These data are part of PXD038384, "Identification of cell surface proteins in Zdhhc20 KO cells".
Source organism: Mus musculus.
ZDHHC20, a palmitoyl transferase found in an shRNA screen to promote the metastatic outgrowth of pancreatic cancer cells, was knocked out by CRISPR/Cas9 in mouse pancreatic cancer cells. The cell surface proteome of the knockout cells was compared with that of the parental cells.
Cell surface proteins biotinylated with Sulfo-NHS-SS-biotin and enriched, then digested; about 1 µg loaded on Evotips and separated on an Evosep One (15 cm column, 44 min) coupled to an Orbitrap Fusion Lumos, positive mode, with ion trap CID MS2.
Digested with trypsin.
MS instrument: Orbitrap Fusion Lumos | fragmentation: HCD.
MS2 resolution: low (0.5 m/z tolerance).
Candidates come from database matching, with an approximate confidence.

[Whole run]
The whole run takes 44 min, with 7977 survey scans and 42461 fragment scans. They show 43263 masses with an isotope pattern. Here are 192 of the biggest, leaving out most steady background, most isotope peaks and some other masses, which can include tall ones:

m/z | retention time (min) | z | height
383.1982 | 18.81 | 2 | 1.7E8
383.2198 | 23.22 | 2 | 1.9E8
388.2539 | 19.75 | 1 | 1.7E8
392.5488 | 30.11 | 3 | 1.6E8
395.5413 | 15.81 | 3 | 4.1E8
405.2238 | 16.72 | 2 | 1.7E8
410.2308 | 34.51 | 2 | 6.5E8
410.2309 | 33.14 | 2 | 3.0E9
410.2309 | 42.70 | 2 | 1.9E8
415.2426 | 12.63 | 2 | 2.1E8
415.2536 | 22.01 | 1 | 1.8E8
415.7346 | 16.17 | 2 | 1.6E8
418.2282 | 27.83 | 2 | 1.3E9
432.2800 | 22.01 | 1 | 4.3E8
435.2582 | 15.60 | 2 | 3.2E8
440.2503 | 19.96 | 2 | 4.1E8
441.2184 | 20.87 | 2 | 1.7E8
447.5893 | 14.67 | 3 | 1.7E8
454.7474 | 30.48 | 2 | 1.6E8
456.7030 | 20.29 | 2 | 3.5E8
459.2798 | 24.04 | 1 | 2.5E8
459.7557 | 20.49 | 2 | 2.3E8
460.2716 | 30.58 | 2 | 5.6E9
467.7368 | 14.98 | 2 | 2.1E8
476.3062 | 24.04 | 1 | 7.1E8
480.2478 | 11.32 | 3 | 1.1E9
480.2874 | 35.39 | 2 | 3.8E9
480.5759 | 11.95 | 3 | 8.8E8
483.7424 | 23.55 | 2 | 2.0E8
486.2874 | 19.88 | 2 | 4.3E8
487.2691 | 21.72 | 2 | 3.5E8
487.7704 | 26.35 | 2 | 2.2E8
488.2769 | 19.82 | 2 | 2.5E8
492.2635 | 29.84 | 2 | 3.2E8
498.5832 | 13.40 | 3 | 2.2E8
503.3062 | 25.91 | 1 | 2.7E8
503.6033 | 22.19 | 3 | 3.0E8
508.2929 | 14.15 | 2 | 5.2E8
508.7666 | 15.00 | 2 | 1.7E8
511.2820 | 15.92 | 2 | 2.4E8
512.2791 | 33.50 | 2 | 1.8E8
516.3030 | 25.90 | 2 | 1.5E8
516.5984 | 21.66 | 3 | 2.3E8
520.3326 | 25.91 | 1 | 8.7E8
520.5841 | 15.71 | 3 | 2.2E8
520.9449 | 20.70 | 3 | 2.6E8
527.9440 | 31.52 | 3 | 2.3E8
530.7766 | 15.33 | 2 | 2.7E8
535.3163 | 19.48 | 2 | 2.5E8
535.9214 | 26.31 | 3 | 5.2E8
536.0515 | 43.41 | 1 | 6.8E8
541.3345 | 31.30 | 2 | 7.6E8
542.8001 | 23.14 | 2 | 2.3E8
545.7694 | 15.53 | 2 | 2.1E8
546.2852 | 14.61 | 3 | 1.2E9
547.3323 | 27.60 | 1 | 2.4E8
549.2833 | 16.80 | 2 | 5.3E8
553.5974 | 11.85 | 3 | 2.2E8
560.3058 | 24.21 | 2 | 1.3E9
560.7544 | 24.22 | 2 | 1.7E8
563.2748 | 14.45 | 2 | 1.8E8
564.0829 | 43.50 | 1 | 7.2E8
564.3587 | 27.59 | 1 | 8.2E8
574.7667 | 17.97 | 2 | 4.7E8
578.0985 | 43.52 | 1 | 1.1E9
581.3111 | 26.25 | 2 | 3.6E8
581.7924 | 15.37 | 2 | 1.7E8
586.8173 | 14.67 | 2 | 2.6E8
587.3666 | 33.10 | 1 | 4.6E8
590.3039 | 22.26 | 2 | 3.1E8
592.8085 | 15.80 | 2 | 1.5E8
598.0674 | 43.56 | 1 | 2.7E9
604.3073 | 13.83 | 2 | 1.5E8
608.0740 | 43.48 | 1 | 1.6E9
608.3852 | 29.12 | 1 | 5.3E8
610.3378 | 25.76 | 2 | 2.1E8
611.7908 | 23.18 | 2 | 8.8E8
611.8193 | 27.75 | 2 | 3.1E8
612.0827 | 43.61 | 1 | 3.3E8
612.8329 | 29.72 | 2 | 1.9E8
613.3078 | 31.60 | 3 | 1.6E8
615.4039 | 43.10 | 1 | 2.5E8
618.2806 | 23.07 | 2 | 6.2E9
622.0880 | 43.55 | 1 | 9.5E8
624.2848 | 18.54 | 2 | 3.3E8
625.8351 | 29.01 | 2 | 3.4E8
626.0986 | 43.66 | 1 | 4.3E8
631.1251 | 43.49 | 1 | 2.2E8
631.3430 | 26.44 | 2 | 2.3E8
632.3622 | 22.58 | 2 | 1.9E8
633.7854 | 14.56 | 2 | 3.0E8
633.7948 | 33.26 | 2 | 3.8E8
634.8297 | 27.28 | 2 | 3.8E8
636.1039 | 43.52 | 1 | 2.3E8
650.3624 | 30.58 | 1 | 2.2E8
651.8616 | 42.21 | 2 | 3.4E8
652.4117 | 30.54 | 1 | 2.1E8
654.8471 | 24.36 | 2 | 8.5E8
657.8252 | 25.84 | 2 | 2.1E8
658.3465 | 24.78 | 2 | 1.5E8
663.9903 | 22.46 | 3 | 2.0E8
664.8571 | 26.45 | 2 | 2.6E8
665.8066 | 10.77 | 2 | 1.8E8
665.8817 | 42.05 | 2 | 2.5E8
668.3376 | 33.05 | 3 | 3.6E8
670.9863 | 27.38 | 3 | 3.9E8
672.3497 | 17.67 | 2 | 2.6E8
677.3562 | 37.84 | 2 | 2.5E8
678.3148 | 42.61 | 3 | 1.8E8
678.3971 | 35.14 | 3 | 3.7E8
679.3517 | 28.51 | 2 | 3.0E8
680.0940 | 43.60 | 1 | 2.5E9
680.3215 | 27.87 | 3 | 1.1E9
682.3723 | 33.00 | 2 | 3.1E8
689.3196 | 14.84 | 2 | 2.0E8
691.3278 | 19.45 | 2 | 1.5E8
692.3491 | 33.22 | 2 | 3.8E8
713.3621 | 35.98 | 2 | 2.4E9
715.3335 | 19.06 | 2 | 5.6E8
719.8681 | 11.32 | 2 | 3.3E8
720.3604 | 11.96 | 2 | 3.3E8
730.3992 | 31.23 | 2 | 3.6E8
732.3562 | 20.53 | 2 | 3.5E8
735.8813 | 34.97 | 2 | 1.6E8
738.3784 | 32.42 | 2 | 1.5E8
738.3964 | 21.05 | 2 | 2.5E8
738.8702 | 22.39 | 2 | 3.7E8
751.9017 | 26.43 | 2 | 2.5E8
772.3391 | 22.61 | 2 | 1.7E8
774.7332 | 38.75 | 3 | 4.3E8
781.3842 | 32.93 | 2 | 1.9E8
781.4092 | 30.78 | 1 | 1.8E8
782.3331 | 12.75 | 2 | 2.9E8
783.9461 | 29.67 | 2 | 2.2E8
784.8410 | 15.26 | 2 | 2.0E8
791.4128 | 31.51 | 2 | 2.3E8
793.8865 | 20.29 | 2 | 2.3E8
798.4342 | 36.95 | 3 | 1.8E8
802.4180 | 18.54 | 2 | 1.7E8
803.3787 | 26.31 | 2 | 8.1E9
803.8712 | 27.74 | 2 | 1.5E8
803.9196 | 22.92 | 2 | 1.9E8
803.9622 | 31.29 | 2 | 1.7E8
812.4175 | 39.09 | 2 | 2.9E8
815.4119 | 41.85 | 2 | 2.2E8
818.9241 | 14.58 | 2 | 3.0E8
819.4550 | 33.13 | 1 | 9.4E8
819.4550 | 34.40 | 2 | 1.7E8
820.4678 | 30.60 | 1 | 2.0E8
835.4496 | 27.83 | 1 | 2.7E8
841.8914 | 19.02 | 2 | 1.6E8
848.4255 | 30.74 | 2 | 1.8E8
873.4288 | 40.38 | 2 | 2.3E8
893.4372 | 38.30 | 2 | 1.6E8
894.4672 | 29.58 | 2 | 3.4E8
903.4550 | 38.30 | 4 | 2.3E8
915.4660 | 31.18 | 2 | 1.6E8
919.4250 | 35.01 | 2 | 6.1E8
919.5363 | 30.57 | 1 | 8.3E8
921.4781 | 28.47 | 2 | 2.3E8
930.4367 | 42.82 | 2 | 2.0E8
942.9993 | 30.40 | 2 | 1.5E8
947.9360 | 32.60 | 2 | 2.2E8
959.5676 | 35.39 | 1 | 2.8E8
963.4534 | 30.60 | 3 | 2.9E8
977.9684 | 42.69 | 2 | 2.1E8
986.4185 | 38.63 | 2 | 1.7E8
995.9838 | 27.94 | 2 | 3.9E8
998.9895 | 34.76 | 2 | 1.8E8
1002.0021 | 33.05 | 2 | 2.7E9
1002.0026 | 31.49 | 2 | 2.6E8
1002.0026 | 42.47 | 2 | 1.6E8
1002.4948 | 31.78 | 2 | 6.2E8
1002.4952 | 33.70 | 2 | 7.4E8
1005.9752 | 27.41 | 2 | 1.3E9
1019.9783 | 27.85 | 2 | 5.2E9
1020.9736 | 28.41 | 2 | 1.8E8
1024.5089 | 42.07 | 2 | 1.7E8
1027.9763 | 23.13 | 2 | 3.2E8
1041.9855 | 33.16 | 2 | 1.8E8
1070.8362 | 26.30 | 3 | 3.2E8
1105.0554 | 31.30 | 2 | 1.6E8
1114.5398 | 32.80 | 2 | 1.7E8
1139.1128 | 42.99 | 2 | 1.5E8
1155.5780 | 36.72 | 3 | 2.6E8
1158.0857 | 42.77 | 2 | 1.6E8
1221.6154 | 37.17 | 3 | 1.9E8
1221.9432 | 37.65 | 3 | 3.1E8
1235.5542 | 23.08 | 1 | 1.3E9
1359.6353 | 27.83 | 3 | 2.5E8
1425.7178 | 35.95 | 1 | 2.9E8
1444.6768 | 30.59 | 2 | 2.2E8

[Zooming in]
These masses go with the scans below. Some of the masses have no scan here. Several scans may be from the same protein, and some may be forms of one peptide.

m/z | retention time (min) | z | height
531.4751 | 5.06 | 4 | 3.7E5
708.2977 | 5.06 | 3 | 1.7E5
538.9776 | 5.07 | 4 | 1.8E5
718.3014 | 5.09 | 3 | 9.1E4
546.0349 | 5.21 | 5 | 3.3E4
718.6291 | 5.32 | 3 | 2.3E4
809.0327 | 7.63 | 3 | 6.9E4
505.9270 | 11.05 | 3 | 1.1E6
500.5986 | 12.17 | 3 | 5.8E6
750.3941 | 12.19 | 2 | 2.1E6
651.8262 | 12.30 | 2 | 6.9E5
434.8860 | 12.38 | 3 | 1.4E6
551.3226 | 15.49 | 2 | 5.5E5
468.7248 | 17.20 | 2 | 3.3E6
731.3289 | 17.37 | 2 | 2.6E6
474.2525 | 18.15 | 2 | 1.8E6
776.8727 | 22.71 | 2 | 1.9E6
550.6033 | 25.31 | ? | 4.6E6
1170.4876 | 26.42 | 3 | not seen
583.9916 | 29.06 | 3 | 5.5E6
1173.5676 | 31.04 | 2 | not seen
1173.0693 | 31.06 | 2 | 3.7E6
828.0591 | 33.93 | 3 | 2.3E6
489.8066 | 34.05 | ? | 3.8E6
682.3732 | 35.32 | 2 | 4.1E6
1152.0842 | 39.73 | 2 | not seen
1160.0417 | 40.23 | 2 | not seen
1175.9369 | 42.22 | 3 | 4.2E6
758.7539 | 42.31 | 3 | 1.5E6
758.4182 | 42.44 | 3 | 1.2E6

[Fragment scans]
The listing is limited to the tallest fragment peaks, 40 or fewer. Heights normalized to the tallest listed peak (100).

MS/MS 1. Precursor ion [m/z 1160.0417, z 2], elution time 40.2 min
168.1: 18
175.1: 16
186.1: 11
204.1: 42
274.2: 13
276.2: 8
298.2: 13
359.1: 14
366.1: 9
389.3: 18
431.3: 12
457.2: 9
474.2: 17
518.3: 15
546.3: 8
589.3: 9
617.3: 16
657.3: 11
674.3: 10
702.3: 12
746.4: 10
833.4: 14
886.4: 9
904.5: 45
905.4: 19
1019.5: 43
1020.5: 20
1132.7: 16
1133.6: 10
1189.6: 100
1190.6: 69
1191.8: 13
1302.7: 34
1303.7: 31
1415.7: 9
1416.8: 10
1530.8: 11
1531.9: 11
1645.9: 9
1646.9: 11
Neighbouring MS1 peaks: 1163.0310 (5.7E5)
Peak identities: 276.2 is y2+, 389.3 is y3+, 518.3 is y4+, 617.3 is y5+, 746.4 is y6+, 833.4 is y7+, 904.5 is y8+, 1019.5 is y9+, 1132.7 is y10+, 1189.6 is y11+, 1302.7 is y12+, 1415.7 is y13+, 1530.8 is y14+, 1645.9 is y15+, 431.3 is b4+, 546.3 is b5+, 674.3 is b6+, 298.2 is b3-H2O+, 657.3 is b6-NH3+, 886.4 is b8-H2O+, 175.1 is y1+ or a2+, 905.4 is y8+ isotope, 1020.5 is y9+ isotope, 1133.6 is y10+ isotope, 1190.6 is y11+ isotope, 1303.7 is y12+ isotope, 1416.8 is y13+ isotope, 1531.9 is y14+ isotope, 1646.9 is y15+ isotope
Ranked matches: {"DSLDDQDDLLGLDASEVELTR": 0.99}

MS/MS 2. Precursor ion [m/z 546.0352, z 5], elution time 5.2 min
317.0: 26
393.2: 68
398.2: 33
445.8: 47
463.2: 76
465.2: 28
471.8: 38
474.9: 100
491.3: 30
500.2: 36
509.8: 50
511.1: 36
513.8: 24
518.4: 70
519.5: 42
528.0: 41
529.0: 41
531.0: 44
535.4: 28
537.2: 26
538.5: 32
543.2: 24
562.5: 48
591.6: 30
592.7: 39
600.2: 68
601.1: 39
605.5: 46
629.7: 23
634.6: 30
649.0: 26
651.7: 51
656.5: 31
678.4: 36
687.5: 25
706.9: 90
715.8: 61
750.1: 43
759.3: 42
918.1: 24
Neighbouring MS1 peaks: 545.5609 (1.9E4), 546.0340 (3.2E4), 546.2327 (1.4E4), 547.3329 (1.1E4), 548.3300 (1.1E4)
Peak identities: 463.2 is y5+, 600.2 is y6+, 649.0 is y13++, 687.5 is b14++, 715.8 is b15++, 759.3 is b16++
Ranked matches: {"SGQSSRGEQ[+0.9840]HGSSSGSSSSYGQHGSGSR": 0.40, "SGQ[+0.9840]SSRGEQHGSSSGSSSSYGQHGSGSR": 0.35, "SGQSSR[+0.9840]GEQHGSSSGSSSSYGQHGSGSR": 0.05}
Too few site-determining ions to place the modification firmly.

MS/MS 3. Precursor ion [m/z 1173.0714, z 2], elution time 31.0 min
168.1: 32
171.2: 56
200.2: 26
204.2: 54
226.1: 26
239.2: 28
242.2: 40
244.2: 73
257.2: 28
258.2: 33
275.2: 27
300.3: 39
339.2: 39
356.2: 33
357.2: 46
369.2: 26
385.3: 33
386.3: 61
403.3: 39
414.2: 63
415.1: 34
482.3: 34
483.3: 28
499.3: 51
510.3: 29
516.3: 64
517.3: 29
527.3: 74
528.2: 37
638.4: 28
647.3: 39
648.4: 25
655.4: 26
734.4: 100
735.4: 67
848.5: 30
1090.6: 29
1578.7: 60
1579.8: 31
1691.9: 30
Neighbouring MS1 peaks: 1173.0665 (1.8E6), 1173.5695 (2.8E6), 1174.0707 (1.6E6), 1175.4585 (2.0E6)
Peak identities: 275.2 is y2+, 403.3 is y3+, 516.3 is y4+, 647.3 is y5+, 734.4 is y6+, 1090.6 is y9+, 171.2 is b2+, 300.3 is b3+, 414.2 is b4+, 527.3 is b5+, 655.4 is b6+, 257.2 is y2-H2O+, 258.2 is y2-NH3+, 385.3 is y3-H2O+, 510.3 is b5-NH3+, 638.4 is b6-NH3+, 386.3 is a4+ or y3-NH3+, 499.3 is a5+ or y4-NH3+, 517.3 is y4+ isotope
Ranked matches: {"AVENIQINEEDNEISMLQQK": 0.99}

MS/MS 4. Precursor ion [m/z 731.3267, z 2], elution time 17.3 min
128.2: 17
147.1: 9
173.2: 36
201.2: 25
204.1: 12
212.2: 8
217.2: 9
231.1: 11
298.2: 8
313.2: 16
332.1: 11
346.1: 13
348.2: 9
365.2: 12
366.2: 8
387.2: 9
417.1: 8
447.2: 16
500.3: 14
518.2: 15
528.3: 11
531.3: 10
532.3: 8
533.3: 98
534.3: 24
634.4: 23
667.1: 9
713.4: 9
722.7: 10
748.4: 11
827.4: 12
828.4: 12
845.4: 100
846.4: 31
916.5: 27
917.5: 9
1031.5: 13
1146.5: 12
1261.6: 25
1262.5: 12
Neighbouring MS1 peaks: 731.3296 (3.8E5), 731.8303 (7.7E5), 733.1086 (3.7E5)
Peak identities: no ion series assigned
Ranked matches: no confident match

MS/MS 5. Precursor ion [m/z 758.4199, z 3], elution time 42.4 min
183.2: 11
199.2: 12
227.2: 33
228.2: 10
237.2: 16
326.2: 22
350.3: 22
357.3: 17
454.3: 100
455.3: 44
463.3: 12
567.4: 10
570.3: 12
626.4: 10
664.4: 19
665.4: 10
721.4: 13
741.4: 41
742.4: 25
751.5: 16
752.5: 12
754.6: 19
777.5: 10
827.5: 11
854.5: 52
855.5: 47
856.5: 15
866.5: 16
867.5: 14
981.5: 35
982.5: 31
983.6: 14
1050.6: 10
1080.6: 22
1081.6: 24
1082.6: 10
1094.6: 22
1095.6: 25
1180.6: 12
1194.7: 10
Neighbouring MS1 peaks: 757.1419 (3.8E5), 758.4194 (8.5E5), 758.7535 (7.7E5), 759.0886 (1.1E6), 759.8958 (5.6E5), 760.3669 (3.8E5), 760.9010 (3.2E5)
Peak identities: 357.3 is y3+, 454.3 is y4+, 567.4 is y5+, 664.4 is y6+, 751.5 is y7+, 866.5 is y8+, 981.5 is y9+, 1094.6 is y10+, 237.2 is b2+, 350.3 is b3+, 463.3 is b4+, 626.4 is b5+, 741.4 is b6+, 854.5 is b7+, 1080.6 is b9+, 665.4 is y6+ isotope, 742.4 is b6+ isotope
Ranked matches: {"VHLLYDLPEVIDDSPLPPLK": 0.99}

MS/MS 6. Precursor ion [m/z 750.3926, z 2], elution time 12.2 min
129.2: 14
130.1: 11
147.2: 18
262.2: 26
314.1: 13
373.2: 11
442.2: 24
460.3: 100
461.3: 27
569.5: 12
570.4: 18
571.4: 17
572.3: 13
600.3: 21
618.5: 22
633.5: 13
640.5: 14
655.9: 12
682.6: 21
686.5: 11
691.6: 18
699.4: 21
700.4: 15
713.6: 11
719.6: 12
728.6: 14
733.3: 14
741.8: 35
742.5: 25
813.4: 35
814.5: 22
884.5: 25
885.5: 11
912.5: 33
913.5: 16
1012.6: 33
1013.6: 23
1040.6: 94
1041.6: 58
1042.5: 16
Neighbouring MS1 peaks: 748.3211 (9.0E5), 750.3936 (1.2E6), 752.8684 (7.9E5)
Peak identities: 147.2 is y1+, 262.2 is y2+, 460.3 is y4+, 373.2 is b3+, 600.3 is b6+, 699.4 is b7+, 813.4 is b8+, 912.5 is b9+, 1040.6 is b10+, 569.5 is b11++, 442.2 is y4-H2O+, 570.4 is y5-H2O+, 129.2 is a1+, 884.5 is a9+, 1012.6 is a10+, 741.8 is precursor-H2O++, 461.3 is y4+ isotope, 814.5 is b8+ isotope, 913.5 is b9+ isotope, 1041.6 is b10+ isotope
Ranked matches: {"RSEGAVVNVQPTDK": 0.99}

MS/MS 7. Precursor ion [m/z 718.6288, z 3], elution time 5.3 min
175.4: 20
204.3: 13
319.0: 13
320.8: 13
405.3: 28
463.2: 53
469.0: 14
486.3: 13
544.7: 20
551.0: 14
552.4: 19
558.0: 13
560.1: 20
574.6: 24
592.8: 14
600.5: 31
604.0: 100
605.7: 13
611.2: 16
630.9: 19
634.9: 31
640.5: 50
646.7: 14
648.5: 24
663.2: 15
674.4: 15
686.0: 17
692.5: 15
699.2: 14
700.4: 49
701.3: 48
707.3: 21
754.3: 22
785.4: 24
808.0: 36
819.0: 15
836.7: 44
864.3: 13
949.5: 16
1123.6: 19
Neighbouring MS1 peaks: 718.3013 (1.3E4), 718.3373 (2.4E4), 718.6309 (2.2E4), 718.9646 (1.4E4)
Peak identities: 175.4 is y1+, 319.0 is y3+, 463.2 is y5+, 600.5 is y6+, 949.5 is y9+, 1123.6 is y11+, 605.7 is y12++, 836.7 is y18++, 646.7 is y20+++, 560.1 is b12++, 640.5 is y13-H2O++, 551.0 is b12-H2O++
Ranked matches: {"SEQHGSSSGSSSSYGQ[+0.9840]HGSGSR": 0.35, "SEQ[+0.9840]HGSSSGSSSSYGQHGSGSR": 0.30}
Too few site-determining ions to place the modification firmly.

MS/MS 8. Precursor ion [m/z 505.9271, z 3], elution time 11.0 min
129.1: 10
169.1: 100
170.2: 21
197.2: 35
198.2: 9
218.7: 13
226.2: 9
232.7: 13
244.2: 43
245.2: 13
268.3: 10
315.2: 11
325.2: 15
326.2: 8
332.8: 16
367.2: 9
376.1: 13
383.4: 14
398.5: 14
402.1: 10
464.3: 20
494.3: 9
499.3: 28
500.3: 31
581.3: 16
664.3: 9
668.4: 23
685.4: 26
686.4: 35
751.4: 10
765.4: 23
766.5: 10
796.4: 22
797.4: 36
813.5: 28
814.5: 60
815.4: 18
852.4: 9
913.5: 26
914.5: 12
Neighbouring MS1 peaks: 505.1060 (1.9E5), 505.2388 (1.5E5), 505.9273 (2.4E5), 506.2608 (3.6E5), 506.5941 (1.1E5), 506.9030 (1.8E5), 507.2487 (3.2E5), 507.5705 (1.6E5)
Peak identities: 494.3 is y4+, 581.3 is y5+, 668.4 is y6+, 765.4 is y7+, 383.4 is y7++, 852.4 is y8+, 464.3 is b4+, 232.7 is b4++, 268.3 is b5++, 664.3 is b6+, 332.8 is b6++, 751.4 is b7+, 376.1 is b7++, 197.2 is b2-NH3+, 367.2 is b7-H2O++, 500.3 is precursor-H2O+++, 766.5 is y7+ isotope
Ranked matches: {"GRLHAESPSSGVYR": 0.99}

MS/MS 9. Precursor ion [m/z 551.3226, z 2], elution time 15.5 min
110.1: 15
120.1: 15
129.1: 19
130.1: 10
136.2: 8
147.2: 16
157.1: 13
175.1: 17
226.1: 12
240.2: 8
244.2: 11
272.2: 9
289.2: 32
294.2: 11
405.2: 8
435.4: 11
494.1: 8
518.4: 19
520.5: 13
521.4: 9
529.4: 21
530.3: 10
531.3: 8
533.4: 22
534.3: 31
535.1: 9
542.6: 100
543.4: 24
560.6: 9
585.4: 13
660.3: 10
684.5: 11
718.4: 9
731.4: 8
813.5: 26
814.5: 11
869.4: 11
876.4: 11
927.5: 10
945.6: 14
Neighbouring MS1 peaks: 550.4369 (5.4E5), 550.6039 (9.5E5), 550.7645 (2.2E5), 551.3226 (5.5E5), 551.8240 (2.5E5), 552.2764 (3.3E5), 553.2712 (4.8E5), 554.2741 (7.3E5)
Peak identities: 175.1 is y1+, 289.2 is y2+, 731.4 is y6+, 945.6 is y8+, 585.4 is b5+, 684.5 is b6+, 813.5 is b7+, 927.5 is b8+, 157.1 is y1-H2O+, 272.2 is y2-NH3+, 240.2 is b2-H2O+, 129.1 is a1+, 542.6 is precursor-H2O++, 814.5 is b7+ isotope
Ranked matches: {"RTLTLVENR": 0.99}

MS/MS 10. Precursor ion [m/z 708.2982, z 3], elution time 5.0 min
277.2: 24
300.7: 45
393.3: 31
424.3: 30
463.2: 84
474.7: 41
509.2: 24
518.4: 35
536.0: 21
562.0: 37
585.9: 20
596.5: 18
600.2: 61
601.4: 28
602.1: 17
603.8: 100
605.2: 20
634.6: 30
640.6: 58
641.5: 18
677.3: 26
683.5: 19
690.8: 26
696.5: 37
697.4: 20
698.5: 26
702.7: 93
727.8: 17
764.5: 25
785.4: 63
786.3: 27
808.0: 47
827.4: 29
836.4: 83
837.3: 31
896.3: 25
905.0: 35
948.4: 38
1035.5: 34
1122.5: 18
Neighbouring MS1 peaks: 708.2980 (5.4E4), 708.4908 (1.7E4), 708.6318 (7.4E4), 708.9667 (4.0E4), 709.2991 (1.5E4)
Peak identities: 463.2 is y5+, 600.2 is y6+, 300.7 is y6++, 785.4 is y8+, 393.3 is y8++, 948.4 is y9+, 474.7 is y9++, 1035.5 is y10+, 518.4 is y10++, 1122.5 is y11+, 562.0 is y11++, 605.2 is y12++, 677.3 is y14++, 764.5 is y16++, 808.0 is y17++, 836.4 is y18++, 905.0 is y19++, 603.8 is y19+++, 509.2 is b5+, 698.5 is b15++, 827.4 is b9+ or y18-H2O++, 702.7 is precursor-H2O+++, 601.4 is y6+ isotope, 786.3 is y8+ isotope
Ranked matches: {"GEQHGSSSGSSSSYGQHGSGSR": 0.99}

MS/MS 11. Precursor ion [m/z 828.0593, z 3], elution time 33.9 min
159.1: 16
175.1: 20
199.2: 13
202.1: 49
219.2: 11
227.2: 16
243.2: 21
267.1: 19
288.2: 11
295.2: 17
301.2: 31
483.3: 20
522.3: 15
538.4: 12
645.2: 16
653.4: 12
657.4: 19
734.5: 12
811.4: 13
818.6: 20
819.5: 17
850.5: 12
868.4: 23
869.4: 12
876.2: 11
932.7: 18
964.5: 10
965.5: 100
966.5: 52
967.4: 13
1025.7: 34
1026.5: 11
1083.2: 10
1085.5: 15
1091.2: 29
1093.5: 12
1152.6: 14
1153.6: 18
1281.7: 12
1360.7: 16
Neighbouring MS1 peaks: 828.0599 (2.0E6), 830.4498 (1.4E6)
Peak identities: 175.1 is y1+, 653.4 is y4+, 811.4 is y6+, 868.4 is y7+, 965.5 is y8+, 483.3 is y8++, 1093.5 is y9+, 818.6 is y14++, 876.2 is y15++, 932.7 is y16++, 1025.7 is y17++, 1091.2 is y18++, 202.1 is b2+, 301.2 is b3+, 850.5 is y7-H2O+, 159.1 is W immonium, 869.4 is y7+ isotope, 966.5 is y8+ isotope
Ranked matches: {"SNVMWLDRDGTLQPGSAYWER via the M+1 peak": 0.99}

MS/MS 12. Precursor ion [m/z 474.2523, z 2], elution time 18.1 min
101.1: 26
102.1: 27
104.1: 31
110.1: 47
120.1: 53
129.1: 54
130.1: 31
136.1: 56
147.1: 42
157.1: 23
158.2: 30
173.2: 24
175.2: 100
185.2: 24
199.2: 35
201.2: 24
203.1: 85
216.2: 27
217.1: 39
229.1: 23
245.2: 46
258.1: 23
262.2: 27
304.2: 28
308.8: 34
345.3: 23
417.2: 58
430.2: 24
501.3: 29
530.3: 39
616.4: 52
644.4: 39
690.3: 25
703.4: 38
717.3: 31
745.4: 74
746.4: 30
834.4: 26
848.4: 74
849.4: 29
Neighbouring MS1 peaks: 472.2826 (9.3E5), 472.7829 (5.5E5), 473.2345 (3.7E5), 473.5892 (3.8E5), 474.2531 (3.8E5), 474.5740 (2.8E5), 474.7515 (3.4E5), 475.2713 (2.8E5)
Peak identities: 175.2 is y1+, 417.2 is y3+, 530.3 is y4+, 644.4 is y5+, 745.4 is y6+, 848.4 is y7+, 203.1 is b2+, 157.1 is y1-H2O+, 185.2 is b2-H2O+, 304.2 is y2+ or b3+, 746.4 is y6+ isotope, 849.4 is y7+ isotope
Ranked matches: {"VCTNIIER": 0.99}

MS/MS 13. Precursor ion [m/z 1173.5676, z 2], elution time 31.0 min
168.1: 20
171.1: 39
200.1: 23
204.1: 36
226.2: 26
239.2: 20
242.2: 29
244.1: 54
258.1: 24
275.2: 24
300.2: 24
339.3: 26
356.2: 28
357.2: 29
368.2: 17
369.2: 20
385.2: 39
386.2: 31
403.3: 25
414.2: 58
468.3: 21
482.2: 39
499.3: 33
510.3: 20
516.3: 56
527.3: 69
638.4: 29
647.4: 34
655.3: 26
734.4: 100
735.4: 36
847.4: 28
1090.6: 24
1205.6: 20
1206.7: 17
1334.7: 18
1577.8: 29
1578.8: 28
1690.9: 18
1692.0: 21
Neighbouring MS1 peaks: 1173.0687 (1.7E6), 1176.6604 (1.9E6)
Peak identities: 275.2 is y2+, 403.3 is y3+, 516.3 is y4+, 647.4 is y5+, 734.4 is y6+, 847.4 is y7+, 1090.6 is y9+, 1205.6 is y10+, 1334.7 is y11+, 1577.8 is y13+, 1690.9 is y14+, 171.1 is b2+, 300.2 is b3+, 414.2 is b4+, 527.3 is b5+, 655.3 is b6+, 258.1 is y2-NH3+, 385.2 is y3-H2O+, 510.3 is b5-NH3+, 638.4 is b6-NH3+, 499.3 is a5+ or y4-NH3+, 735.4 is y6+ isotope, 1206.7 is y10+ isotope, 1578.8 is y13+ isotope, 1692.0 is y14+ isotope
Ranked matches: {"AVENIQINEEDNEISMLQQK via the M+1 peak": 0.98}

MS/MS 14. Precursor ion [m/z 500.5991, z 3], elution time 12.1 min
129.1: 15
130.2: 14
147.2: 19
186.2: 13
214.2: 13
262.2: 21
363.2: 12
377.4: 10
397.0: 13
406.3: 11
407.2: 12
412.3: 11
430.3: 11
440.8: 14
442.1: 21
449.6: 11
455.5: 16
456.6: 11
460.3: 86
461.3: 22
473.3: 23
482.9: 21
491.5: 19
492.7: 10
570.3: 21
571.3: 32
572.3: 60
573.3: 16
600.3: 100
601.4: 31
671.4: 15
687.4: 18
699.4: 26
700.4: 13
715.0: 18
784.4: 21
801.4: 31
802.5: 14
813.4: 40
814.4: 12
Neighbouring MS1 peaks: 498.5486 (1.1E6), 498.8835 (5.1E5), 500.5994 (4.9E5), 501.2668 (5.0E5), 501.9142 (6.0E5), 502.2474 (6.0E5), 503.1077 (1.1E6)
The same neutral mass as scan 6, at another charge and at about the same time. Shared peaks include that scan's b6+, b7+, b8+, y1+, y2+ and y4+.
Peak identities: 147.2 is y1+, 262.2 is y2+, 363.2 is y3+, 460.3 is y4+, 687.4 is y6+, 801.4 is y7+, 430.3 is b4+, 600.3 is b6+, 699.4 is b7+, 813.4 is b8+, 407.2 is b8++, 570.3 is y5-H2O+, 571.3 is y5-NH3+, 784.4 is y7-NH3+, 473.3 is a5+, 572.3 is a6+, 129.1 is a1+ or y1-H2O+, 461.3 is y4+ isotope, 601.4 is b6+ isotope, 700.4 is b7+ isotope, 802.5 is y7+ isotope, 814.4 is b8+ isotope
Ranked matches: {"RSEGAVVNVQPTDK": 0.99}

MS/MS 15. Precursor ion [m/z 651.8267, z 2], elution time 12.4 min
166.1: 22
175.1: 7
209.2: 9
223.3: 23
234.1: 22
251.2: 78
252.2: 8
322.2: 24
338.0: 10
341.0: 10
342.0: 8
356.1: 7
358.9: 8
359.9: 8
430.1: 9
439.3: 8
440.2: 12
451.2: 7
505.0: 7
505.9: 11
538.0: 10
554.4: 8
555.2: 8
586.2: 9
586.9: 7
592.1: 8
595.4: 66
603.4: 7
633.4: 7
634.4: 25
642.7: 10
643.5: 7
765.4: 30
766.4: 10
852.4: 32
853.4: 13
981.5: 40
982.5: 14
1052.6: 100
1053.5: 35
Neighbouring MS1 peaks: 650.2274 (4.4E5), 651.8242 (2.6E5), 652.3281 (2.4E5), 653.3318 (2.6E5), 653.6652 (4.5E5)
Relative to scan 8, the neutral mass is about 213.12 Da lighter. Shared peaks include that scan's y7+ and y8+. Moved by the same mass: scan 8's b4+ to 251.2 (b2+ here), b6+ to 451.2 (b4+ here).
Peak identities: 175.1 is y1+, 765.4 is y7+, 852.4 is y8+, 981.5 is y9+, 1052.6 is y10+, 595.4 is y11++, 251.2 is b2+, 322.2 is b3+, 451.2 is b4+, 234.1 is b2-NH3+, 223.3 is a2+, 642.7 is precursor-H2O++, 766.4 is y7+ isotope, 853.4 is y8+ isotope, 982.5 is y9+ isotope, 1053.5 is y10+ isotope
Ranked matches: {"LHAESPSSGVYR": 0.99}

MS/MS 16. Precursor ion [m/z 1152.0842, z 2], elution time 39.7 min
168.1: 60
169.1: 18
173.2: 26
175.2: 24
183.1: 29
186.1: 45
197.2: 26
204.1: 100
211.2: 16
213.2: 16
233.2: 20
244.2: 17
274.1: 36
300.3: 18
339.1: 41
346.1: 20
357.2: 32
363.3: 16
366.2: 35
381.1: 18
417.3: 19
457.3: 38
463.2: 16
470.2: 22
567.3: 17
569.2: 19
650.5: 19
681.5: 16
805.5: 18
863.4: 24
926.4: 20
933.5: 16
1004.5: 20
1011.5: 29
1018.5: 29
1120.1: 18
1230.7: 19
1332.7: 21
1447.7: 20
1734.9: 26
Peak identities: 175.2 is y1+, 567.3 is y4+, 1011.5 is y8+, 1332.7 is y11+, 1447.7 is y12+, 1734.9 is y15+, 357.2 is b3+, 470.2 is b4+, 569.2 is b5+, 211.2 is b2-H2O+, 339.1 is b3-H2O+
Ranked matches: {"EVQIVSTVDSSFPYAIYTQR": 0.90}

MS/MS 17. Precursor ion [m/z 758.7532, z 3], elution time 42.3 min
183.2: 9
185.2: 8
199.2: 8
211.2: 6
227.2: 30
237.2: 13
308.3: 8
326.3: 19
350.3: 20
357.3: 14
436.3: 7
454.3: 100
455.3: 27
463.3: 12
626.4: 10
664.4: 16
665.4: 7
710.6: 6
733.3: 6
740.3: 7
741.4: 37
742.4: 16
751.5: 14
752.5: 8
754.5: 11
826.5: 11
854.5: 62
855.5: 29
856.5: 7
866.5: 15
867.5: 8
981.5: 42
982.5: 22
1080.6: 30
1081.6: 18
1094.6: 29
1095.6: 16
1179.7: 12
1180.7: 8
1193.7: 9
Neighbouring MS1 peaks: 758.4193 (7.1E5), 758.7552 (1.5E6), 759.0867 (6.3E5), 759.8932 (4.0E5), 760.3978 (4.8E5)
Peak identities: 357.3 is y3+, 454.3 is y4+, 664.4 is y6+, 751.5 is y7+, 866.5 is y8+, 981.5 is y9+, 1094.6 is y10+, 1193.7 is y11+, 710.6 is y13++, 237.2 is b2+, 350.3 is b3+, 463.3 is b4+, 626.4 is b5+, 741.4 is b6+, 854.5 is b7+, 1080.6 is b9+, 1179.7 is b10+, 436.3 is y4-H2O+, 826.5 is a7+, 455.3 is y4+ isotope, 665.4 is y6+ isotope, 742.4 is b6+ isotope, 752.5 is y7+ isotope, 855.5 is b7+ isotope, 867.5 is y8+ isotope, 982.5 is y9+ isotope, 1081.6 is b9+ isotope, 1095.6 is y10+ isotope, 1180.7 is b10+ isotope
Ranked matches: {"VHLLYDLPEVIDDSPLPPLK via the M+1 peak": 0.99}

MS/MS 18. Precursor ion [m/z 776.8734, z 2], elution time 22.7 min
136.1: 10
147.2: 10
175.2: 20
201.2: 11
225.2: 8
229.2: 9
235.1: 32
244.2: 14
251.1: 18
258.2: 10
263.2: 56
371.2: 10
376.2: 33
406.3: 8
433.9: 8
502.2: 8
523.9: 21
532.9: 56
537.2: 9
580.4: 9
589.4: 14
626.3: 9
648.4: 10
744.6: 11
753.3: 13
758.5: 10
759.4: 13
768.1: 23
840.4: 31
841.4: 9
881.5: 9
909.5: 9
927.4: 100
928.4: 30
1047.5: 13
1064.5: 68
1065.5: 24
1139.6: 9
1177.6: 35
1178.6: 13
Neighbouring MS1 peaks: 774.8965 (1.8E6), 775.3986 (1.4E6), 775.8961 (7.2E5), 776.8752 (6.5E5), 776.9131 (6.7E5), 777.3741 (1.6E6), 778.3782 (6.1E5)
Peak identities: 175.2 is y1+, 537.2 is y4+, 753.3 is y6+, 840.4 is y7+, 927.4 is y8+, 1064.5 is y9+, 532.9 is y9++, 1177.6 is y10+, 589.4 is y10++, 263.2 is b2+, 376.2 is b3+, 626.3 is b5+, 648.4 is y5-H2O+, 909.5 is y8-H2O+, 1047.5 is y9-NH3+, 523.9 is y9-H2O++, 580.4 is y10-H2O++, 235.1 is a2+, 768.1 is precursor-H2O++, 136.1 is Y immonium, 841.4 is y7+ isotope, 928.4 is y8+ isotope, 1065.5 is y9+ isotope, 1178.6 is y10+ isotope
Ranked matches: {"DFILHSSSEYAQR": 0.99}

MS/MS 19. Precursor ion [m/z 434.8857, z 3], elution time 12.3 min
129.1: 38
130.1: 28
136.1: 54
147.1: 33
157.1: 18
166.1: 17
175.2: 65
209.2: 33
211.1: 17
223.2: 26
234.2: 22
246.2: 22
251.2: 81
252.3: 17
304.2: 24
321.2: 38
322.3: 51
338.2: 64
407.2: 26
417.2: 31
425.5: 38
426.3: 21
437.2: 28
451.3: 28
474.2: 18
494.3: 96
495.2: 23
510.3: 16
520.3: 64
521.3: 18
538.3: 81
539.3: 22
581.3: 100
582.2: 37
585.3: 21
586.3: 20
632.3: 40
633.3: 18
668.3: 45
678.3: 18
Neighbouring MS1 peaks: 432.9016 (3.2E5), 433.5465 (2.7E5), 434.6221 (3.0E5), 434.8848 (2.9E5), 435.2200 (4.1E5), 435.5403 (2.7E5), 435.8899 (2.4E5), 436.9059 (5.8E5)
Same neutral mass as scan 15, in a different charge state and at about the same time. Shared peaks include that scan's b2+, b3+, b4+ and y1+.
Peak identities: 175.2 is y1+, 338.2 is y2+, 437.2 is y3+, 494.3 is y4+, 581.3 is y5+, 668.3 is y6+, 251.2 is b2+, 322.3 is b3+, 451.3 is b4+, 538.3 is b5+, 157.1 is y1-H2O+, 304.2 is b3-H2O+, 520.3 is b5-H2O+, 474.2 is b10-H2O++, 223.2 is a2+, 510.3 is a5+, 136.1 is Y immonium, 495.2 is y4+ isotope, 521.3 is b5-H2O+ isotope, 539.3 is b5+ isotope, 582.2 is y5+ isotope
Ranked matches: {"LHAESPSSGVYR": 0.99}

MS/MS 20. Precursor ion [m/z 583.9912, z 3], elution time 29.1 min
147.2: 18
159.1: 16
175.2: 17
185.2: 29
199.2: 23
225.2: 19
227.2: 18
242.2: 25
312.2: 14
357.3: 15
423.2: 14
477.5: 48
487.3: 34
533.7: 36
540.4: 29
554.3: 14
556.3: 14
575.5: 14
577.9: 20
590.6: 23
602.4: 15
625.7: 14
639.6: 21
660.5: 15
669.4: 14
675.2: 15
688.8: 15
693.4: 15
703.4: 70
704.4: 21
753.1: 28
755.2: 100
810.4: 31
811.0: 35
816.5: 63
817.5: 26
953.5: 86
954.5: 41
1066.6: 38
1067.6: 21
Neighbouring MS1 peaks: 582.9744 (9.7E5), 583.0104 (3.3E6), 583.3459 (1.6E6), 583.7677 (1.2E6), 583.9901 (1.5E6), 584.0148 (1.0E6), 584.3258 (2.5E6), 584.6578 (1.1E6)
Peak identities: 175.2 is y1+, 487.3 is y4+, 602.4 is y5+, 703.4 is y6+, 816.5 is y7+, 953.5 is y8+, 477.5 is y8++, 1066.6 is y9+, 533.7 is y9++, 590.6 is y10++, 625.7 is y11++, 669.4 is y12++, 755.2 is y14++, 242.2 is b2+, 688.8 is b13++, 753.1 is b14++, 357.3 is y3-NH3+, 660.5 is y12-H2O++, 225.2 is b2-NH3+, 554.3 is b6-NH3+, 704.4 is y6+ isotope, 817.5 is y7+ isotope, 954.5 is y8+ isotope, 1067.6 is y9+ isotope
Ranked matches: {"IQGNSALLHITDLQAR": 0.99}

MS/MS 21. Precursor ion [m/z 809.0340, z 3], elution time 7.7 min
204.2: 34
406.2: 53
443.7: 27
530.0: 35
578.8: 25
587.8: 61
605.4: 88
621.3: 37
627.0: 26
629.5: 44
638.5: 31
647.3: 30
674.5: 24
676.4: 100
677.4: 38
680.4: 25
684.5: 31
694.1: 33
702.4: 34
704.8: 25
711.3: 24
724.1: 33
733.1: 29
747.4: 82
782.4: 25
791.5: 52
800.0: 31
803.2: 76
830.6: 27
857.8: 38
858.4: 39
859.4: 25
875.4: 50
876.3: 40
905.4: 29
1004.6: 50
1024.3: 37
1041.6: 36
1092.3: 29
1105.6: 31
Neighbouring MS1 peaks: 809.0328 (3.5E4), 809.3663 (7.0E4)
Peak identities: 406.2 is y4+, 605.4 is y6+, 676.4 is y7+, 747.4 is y8+, 875.4 is y9+, 1004.6 is y10+, 1041.6 is y20++, 1092.3 is y21++, 674.5 is b6+, 1105.6 is b10+, 647.3 is b12++, 711.3 is b13++, 443.7 is b8-H2O++, 803.2 is precursor-H2O+++, 677.4 is y7+ isotope
Ranked matches: {"QNTSSRDDSNSTQEQAAAQGTTK": 0.99}

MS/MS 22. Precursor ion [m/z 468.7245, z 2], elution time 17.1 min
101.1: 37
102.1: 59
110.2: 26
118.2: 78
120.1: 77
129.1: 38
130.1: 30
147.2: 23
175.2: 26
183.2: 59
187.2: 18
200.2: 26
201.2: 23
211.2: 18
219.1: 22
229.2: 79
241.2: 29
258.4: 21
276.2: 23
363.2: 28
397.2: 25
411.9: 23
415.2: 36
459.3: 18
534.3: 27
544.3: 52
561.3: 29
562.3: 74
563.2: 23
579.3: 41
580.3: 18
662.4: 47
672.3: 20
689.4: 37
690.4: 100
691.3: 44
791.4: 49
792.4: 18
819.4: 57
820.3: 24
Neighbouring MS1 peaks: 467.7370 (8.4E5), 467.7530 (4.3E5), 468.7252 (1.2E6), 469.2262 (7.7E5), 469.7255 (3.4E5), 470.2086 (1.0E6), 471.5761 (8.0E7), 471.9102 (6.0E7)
Peak identities: 118.2 is y1+, 415.2 is b3+, 562.3 is b4+, 690.4 is b5+, 819.4 is b6+, 397.2 is b3-H2O+, 544.3 is b4-H2O+, 672.3 is b5-H2O+, 102.1 is a1+, 534.3 is a4+, 120.1 is F immonium, 563.2 is b4+ isotope, 691.3 is b5+ isotope, 820.3 is b6+ isotope
Ranked matches: {"EREFQEV": 0.75}

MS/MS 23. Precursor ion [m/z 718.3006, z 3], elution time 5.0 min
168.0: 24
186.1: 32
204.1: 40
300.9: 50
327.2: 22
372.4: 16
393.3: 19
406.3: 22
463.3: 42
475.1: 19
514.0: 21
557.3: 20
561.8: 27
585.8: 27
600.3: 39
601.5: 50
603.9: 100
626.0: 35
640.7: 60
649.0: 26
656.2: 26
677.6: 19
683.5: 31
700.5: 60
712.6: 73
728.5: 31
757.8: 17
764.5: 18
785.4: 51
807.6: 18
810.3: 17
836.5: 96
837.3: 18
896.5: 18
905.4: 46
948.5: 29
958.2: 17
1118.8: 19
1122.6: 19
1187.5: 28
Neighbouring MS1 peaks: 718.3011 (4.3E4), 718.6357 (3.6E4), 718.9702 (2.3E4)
Peak identities: 406.3 is y4+, 463.3 is y5+, 600.3 is y6+, 300.9 is y6++, 728.5 is y7+, 785.4 is y8+, 393.3 is y8++, 948.5 is y9+, 1122.6 is y11+, 561.8 is y11++, 649.0 is y13++, 677.6 is y14++, 764.5 is y16++, 836.5 is y18++, 327.2 is b3-H2O+, 1187.5 is b13-H2O+, 475.1 is y9++ or y15-H2O+++, 712.6 is precursor-H2O+++
Ranked matches: {"SEQHGSSSGSSSSYGQHGSGSR": 0.99}

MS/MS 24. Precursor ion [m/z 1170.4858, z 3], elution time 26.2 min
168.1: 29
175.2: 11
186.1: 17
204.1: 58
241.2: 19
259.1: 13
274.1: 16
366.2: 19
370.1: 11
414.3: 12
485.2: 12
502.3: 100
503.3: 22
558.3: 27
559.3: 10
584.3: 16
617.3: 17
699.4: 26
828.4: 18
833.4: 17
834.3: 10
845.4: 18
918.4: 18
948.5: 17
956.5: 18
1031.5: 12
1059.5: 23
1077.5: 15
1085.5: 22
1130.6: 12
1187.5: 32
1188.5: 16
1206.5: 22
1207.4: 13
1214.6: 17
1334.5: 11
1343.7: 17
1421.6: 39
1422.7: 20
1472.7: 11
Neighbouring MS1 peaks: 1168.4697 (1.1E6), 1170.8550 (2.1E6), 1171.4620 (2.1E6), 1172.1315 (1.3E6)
Peak identities: 175.2 is y1+, 502.3 is y4+, 617.3 is y5+, 833.4 is y7+, 948.5 is y8+, 1077.5 is y9+, 1206.5 is y10+, 1334.5 is y11+, 1421.6 is y12+, 414.3 is b4+, 584.3 is b6+, 699.4 is b7+, 828.4 is b8+, 956.5 is b9+, 1085.5 is b10+, 1214.6 is b11+, 1343.7 is b12+, 1472.7 is b13+, 485.2 is y4-NH3+, 1059.5 is y9-H2O+, 186.1 is a2+, 503.3 is y4+ isotope, 834.3 is y7+ isotope, 1207.4 is y10+ isotope, 1422.7 is y12+ isotope
Ranked matches: {"RGSLGIDEQEEEEEEEDISQEEDSEDPTER via the M+1 peak": 0.98}

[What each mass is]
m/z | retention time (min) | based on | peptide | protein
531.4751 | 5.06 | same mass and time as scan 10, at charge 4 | GEQHGSSSGSSSSYGQHGSGSR | HRNR of Homo sapiens, a contaminant
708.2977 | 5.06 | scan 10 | GEQHGSSSGSSSSYGQHGSGSR | HRNR of Homo sapiens, a contaminant
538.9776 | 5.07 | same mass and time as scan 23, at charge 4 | SEQHGSSSGSSSSYGQHGSGSR | HRNR of Homo sapiens, a contaminant
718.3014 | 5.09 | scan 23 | SEQHGSSSGSSSSYGQHGSGSR | HRNR of Homo sapiens, a contaminant
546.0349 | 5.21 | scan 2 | SGQSSRGEQ[+0.9840]HGSSSGSSSSYGQHGSGSR (only a guess) | HRNR of Homo sapiens, a contaminant, if the peptide is right
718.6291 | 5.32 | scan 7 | SEQHGSSSGSSSSYGQ[+0.9840]HGSGSR (only a guess) | HRNR of Homo sapiens, a contaminant, if the peptide is right
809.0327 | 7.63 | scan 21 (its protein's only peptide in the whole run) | QNTSSRDDSNSTQEQAAAQGTTK | Hirip3 (rests on one peptide)
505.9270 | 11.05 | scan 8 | GRLHAESPSSGVYR | Igsf3
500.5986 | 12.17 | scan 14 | RSEGAVVNVQPTDK | Igsf3
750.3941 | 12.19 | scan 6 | RSEGAVVNVQPTDK | Igsf3
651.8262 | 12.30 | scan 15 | LHAESPSSGVYR | Igsf3
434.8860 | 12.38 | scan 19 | LHAESPSSGVYR | Igsf3
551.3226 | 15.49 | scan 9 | RTLTLVENR | Igsf3
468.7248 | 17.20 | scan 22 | EREFQEV (uncertain) | Kitlg, if the peptide is right
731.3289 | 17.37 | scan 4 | unassigned | -
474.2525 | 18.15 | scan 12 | VCTNIIER | Myof
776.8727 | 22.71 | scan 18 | DFILHSSSEYAQR | Igsf3
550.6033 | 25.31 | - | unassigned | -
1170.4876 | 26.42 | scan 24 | RGSLGIDEQEEEEEEEDISQEEDSEDPTER via the M+1 peak | Igsf3
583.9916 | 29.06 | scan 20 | IQGNSALLHITDLQAR | Igsf3
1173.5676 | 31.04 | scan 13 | AVENIQINEEDNEISMLQQK via the M+1 peak | Kitlg
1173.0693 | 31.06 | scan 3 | AVENIQINEEDNEISMLQQK | Kitlg
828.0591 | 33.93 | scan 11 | SNVMWLDRDGTLQPGSAYWER via the M+1 peak | Igsf3
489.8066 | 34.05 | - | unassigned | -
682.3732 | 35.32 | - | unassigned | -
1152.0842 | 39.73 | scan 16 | EVQIVSTVDSSFPYAIYTQR | Igsf3
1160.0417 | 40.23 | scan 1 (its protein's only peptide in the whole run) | DSLDDQDDLLGLDASEVELTR | Ccn1 (rests on one peptide)
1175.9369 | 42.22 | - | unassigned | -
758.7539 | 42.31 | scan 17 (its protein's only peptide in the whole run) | VHLLYDLPEVIDDSPLPPLK via the M+1 peak | Lepr (rests on one peptide)
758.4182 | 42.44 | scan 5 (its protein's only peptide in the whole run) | VHLLYDLPEVIDDSPLPPLK | Lepr (rests on one peptide)

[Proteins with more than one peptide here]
- Scans 6, 8, 9, 11, 14, 15, 16, 18, 19, 20 and 24: 9 peptides of Immunoglobulin superfamily member 3 (Igsf3, Q6ZQA6). These scans cover residues 68-87, 98-113, 201-213, 266-279, 458-478, 687-695, 889-902 and 1001-1030 of its 1194 residues.
- Scans 10 and 23: 2 peptides of Hornerin (HRNR, Q86YZ3, Homo sapiens), a common contaminant. These scans cover residues 970-991 and 1910-1931 of its 2850 residues. Scans 2 and 7 may belong here too.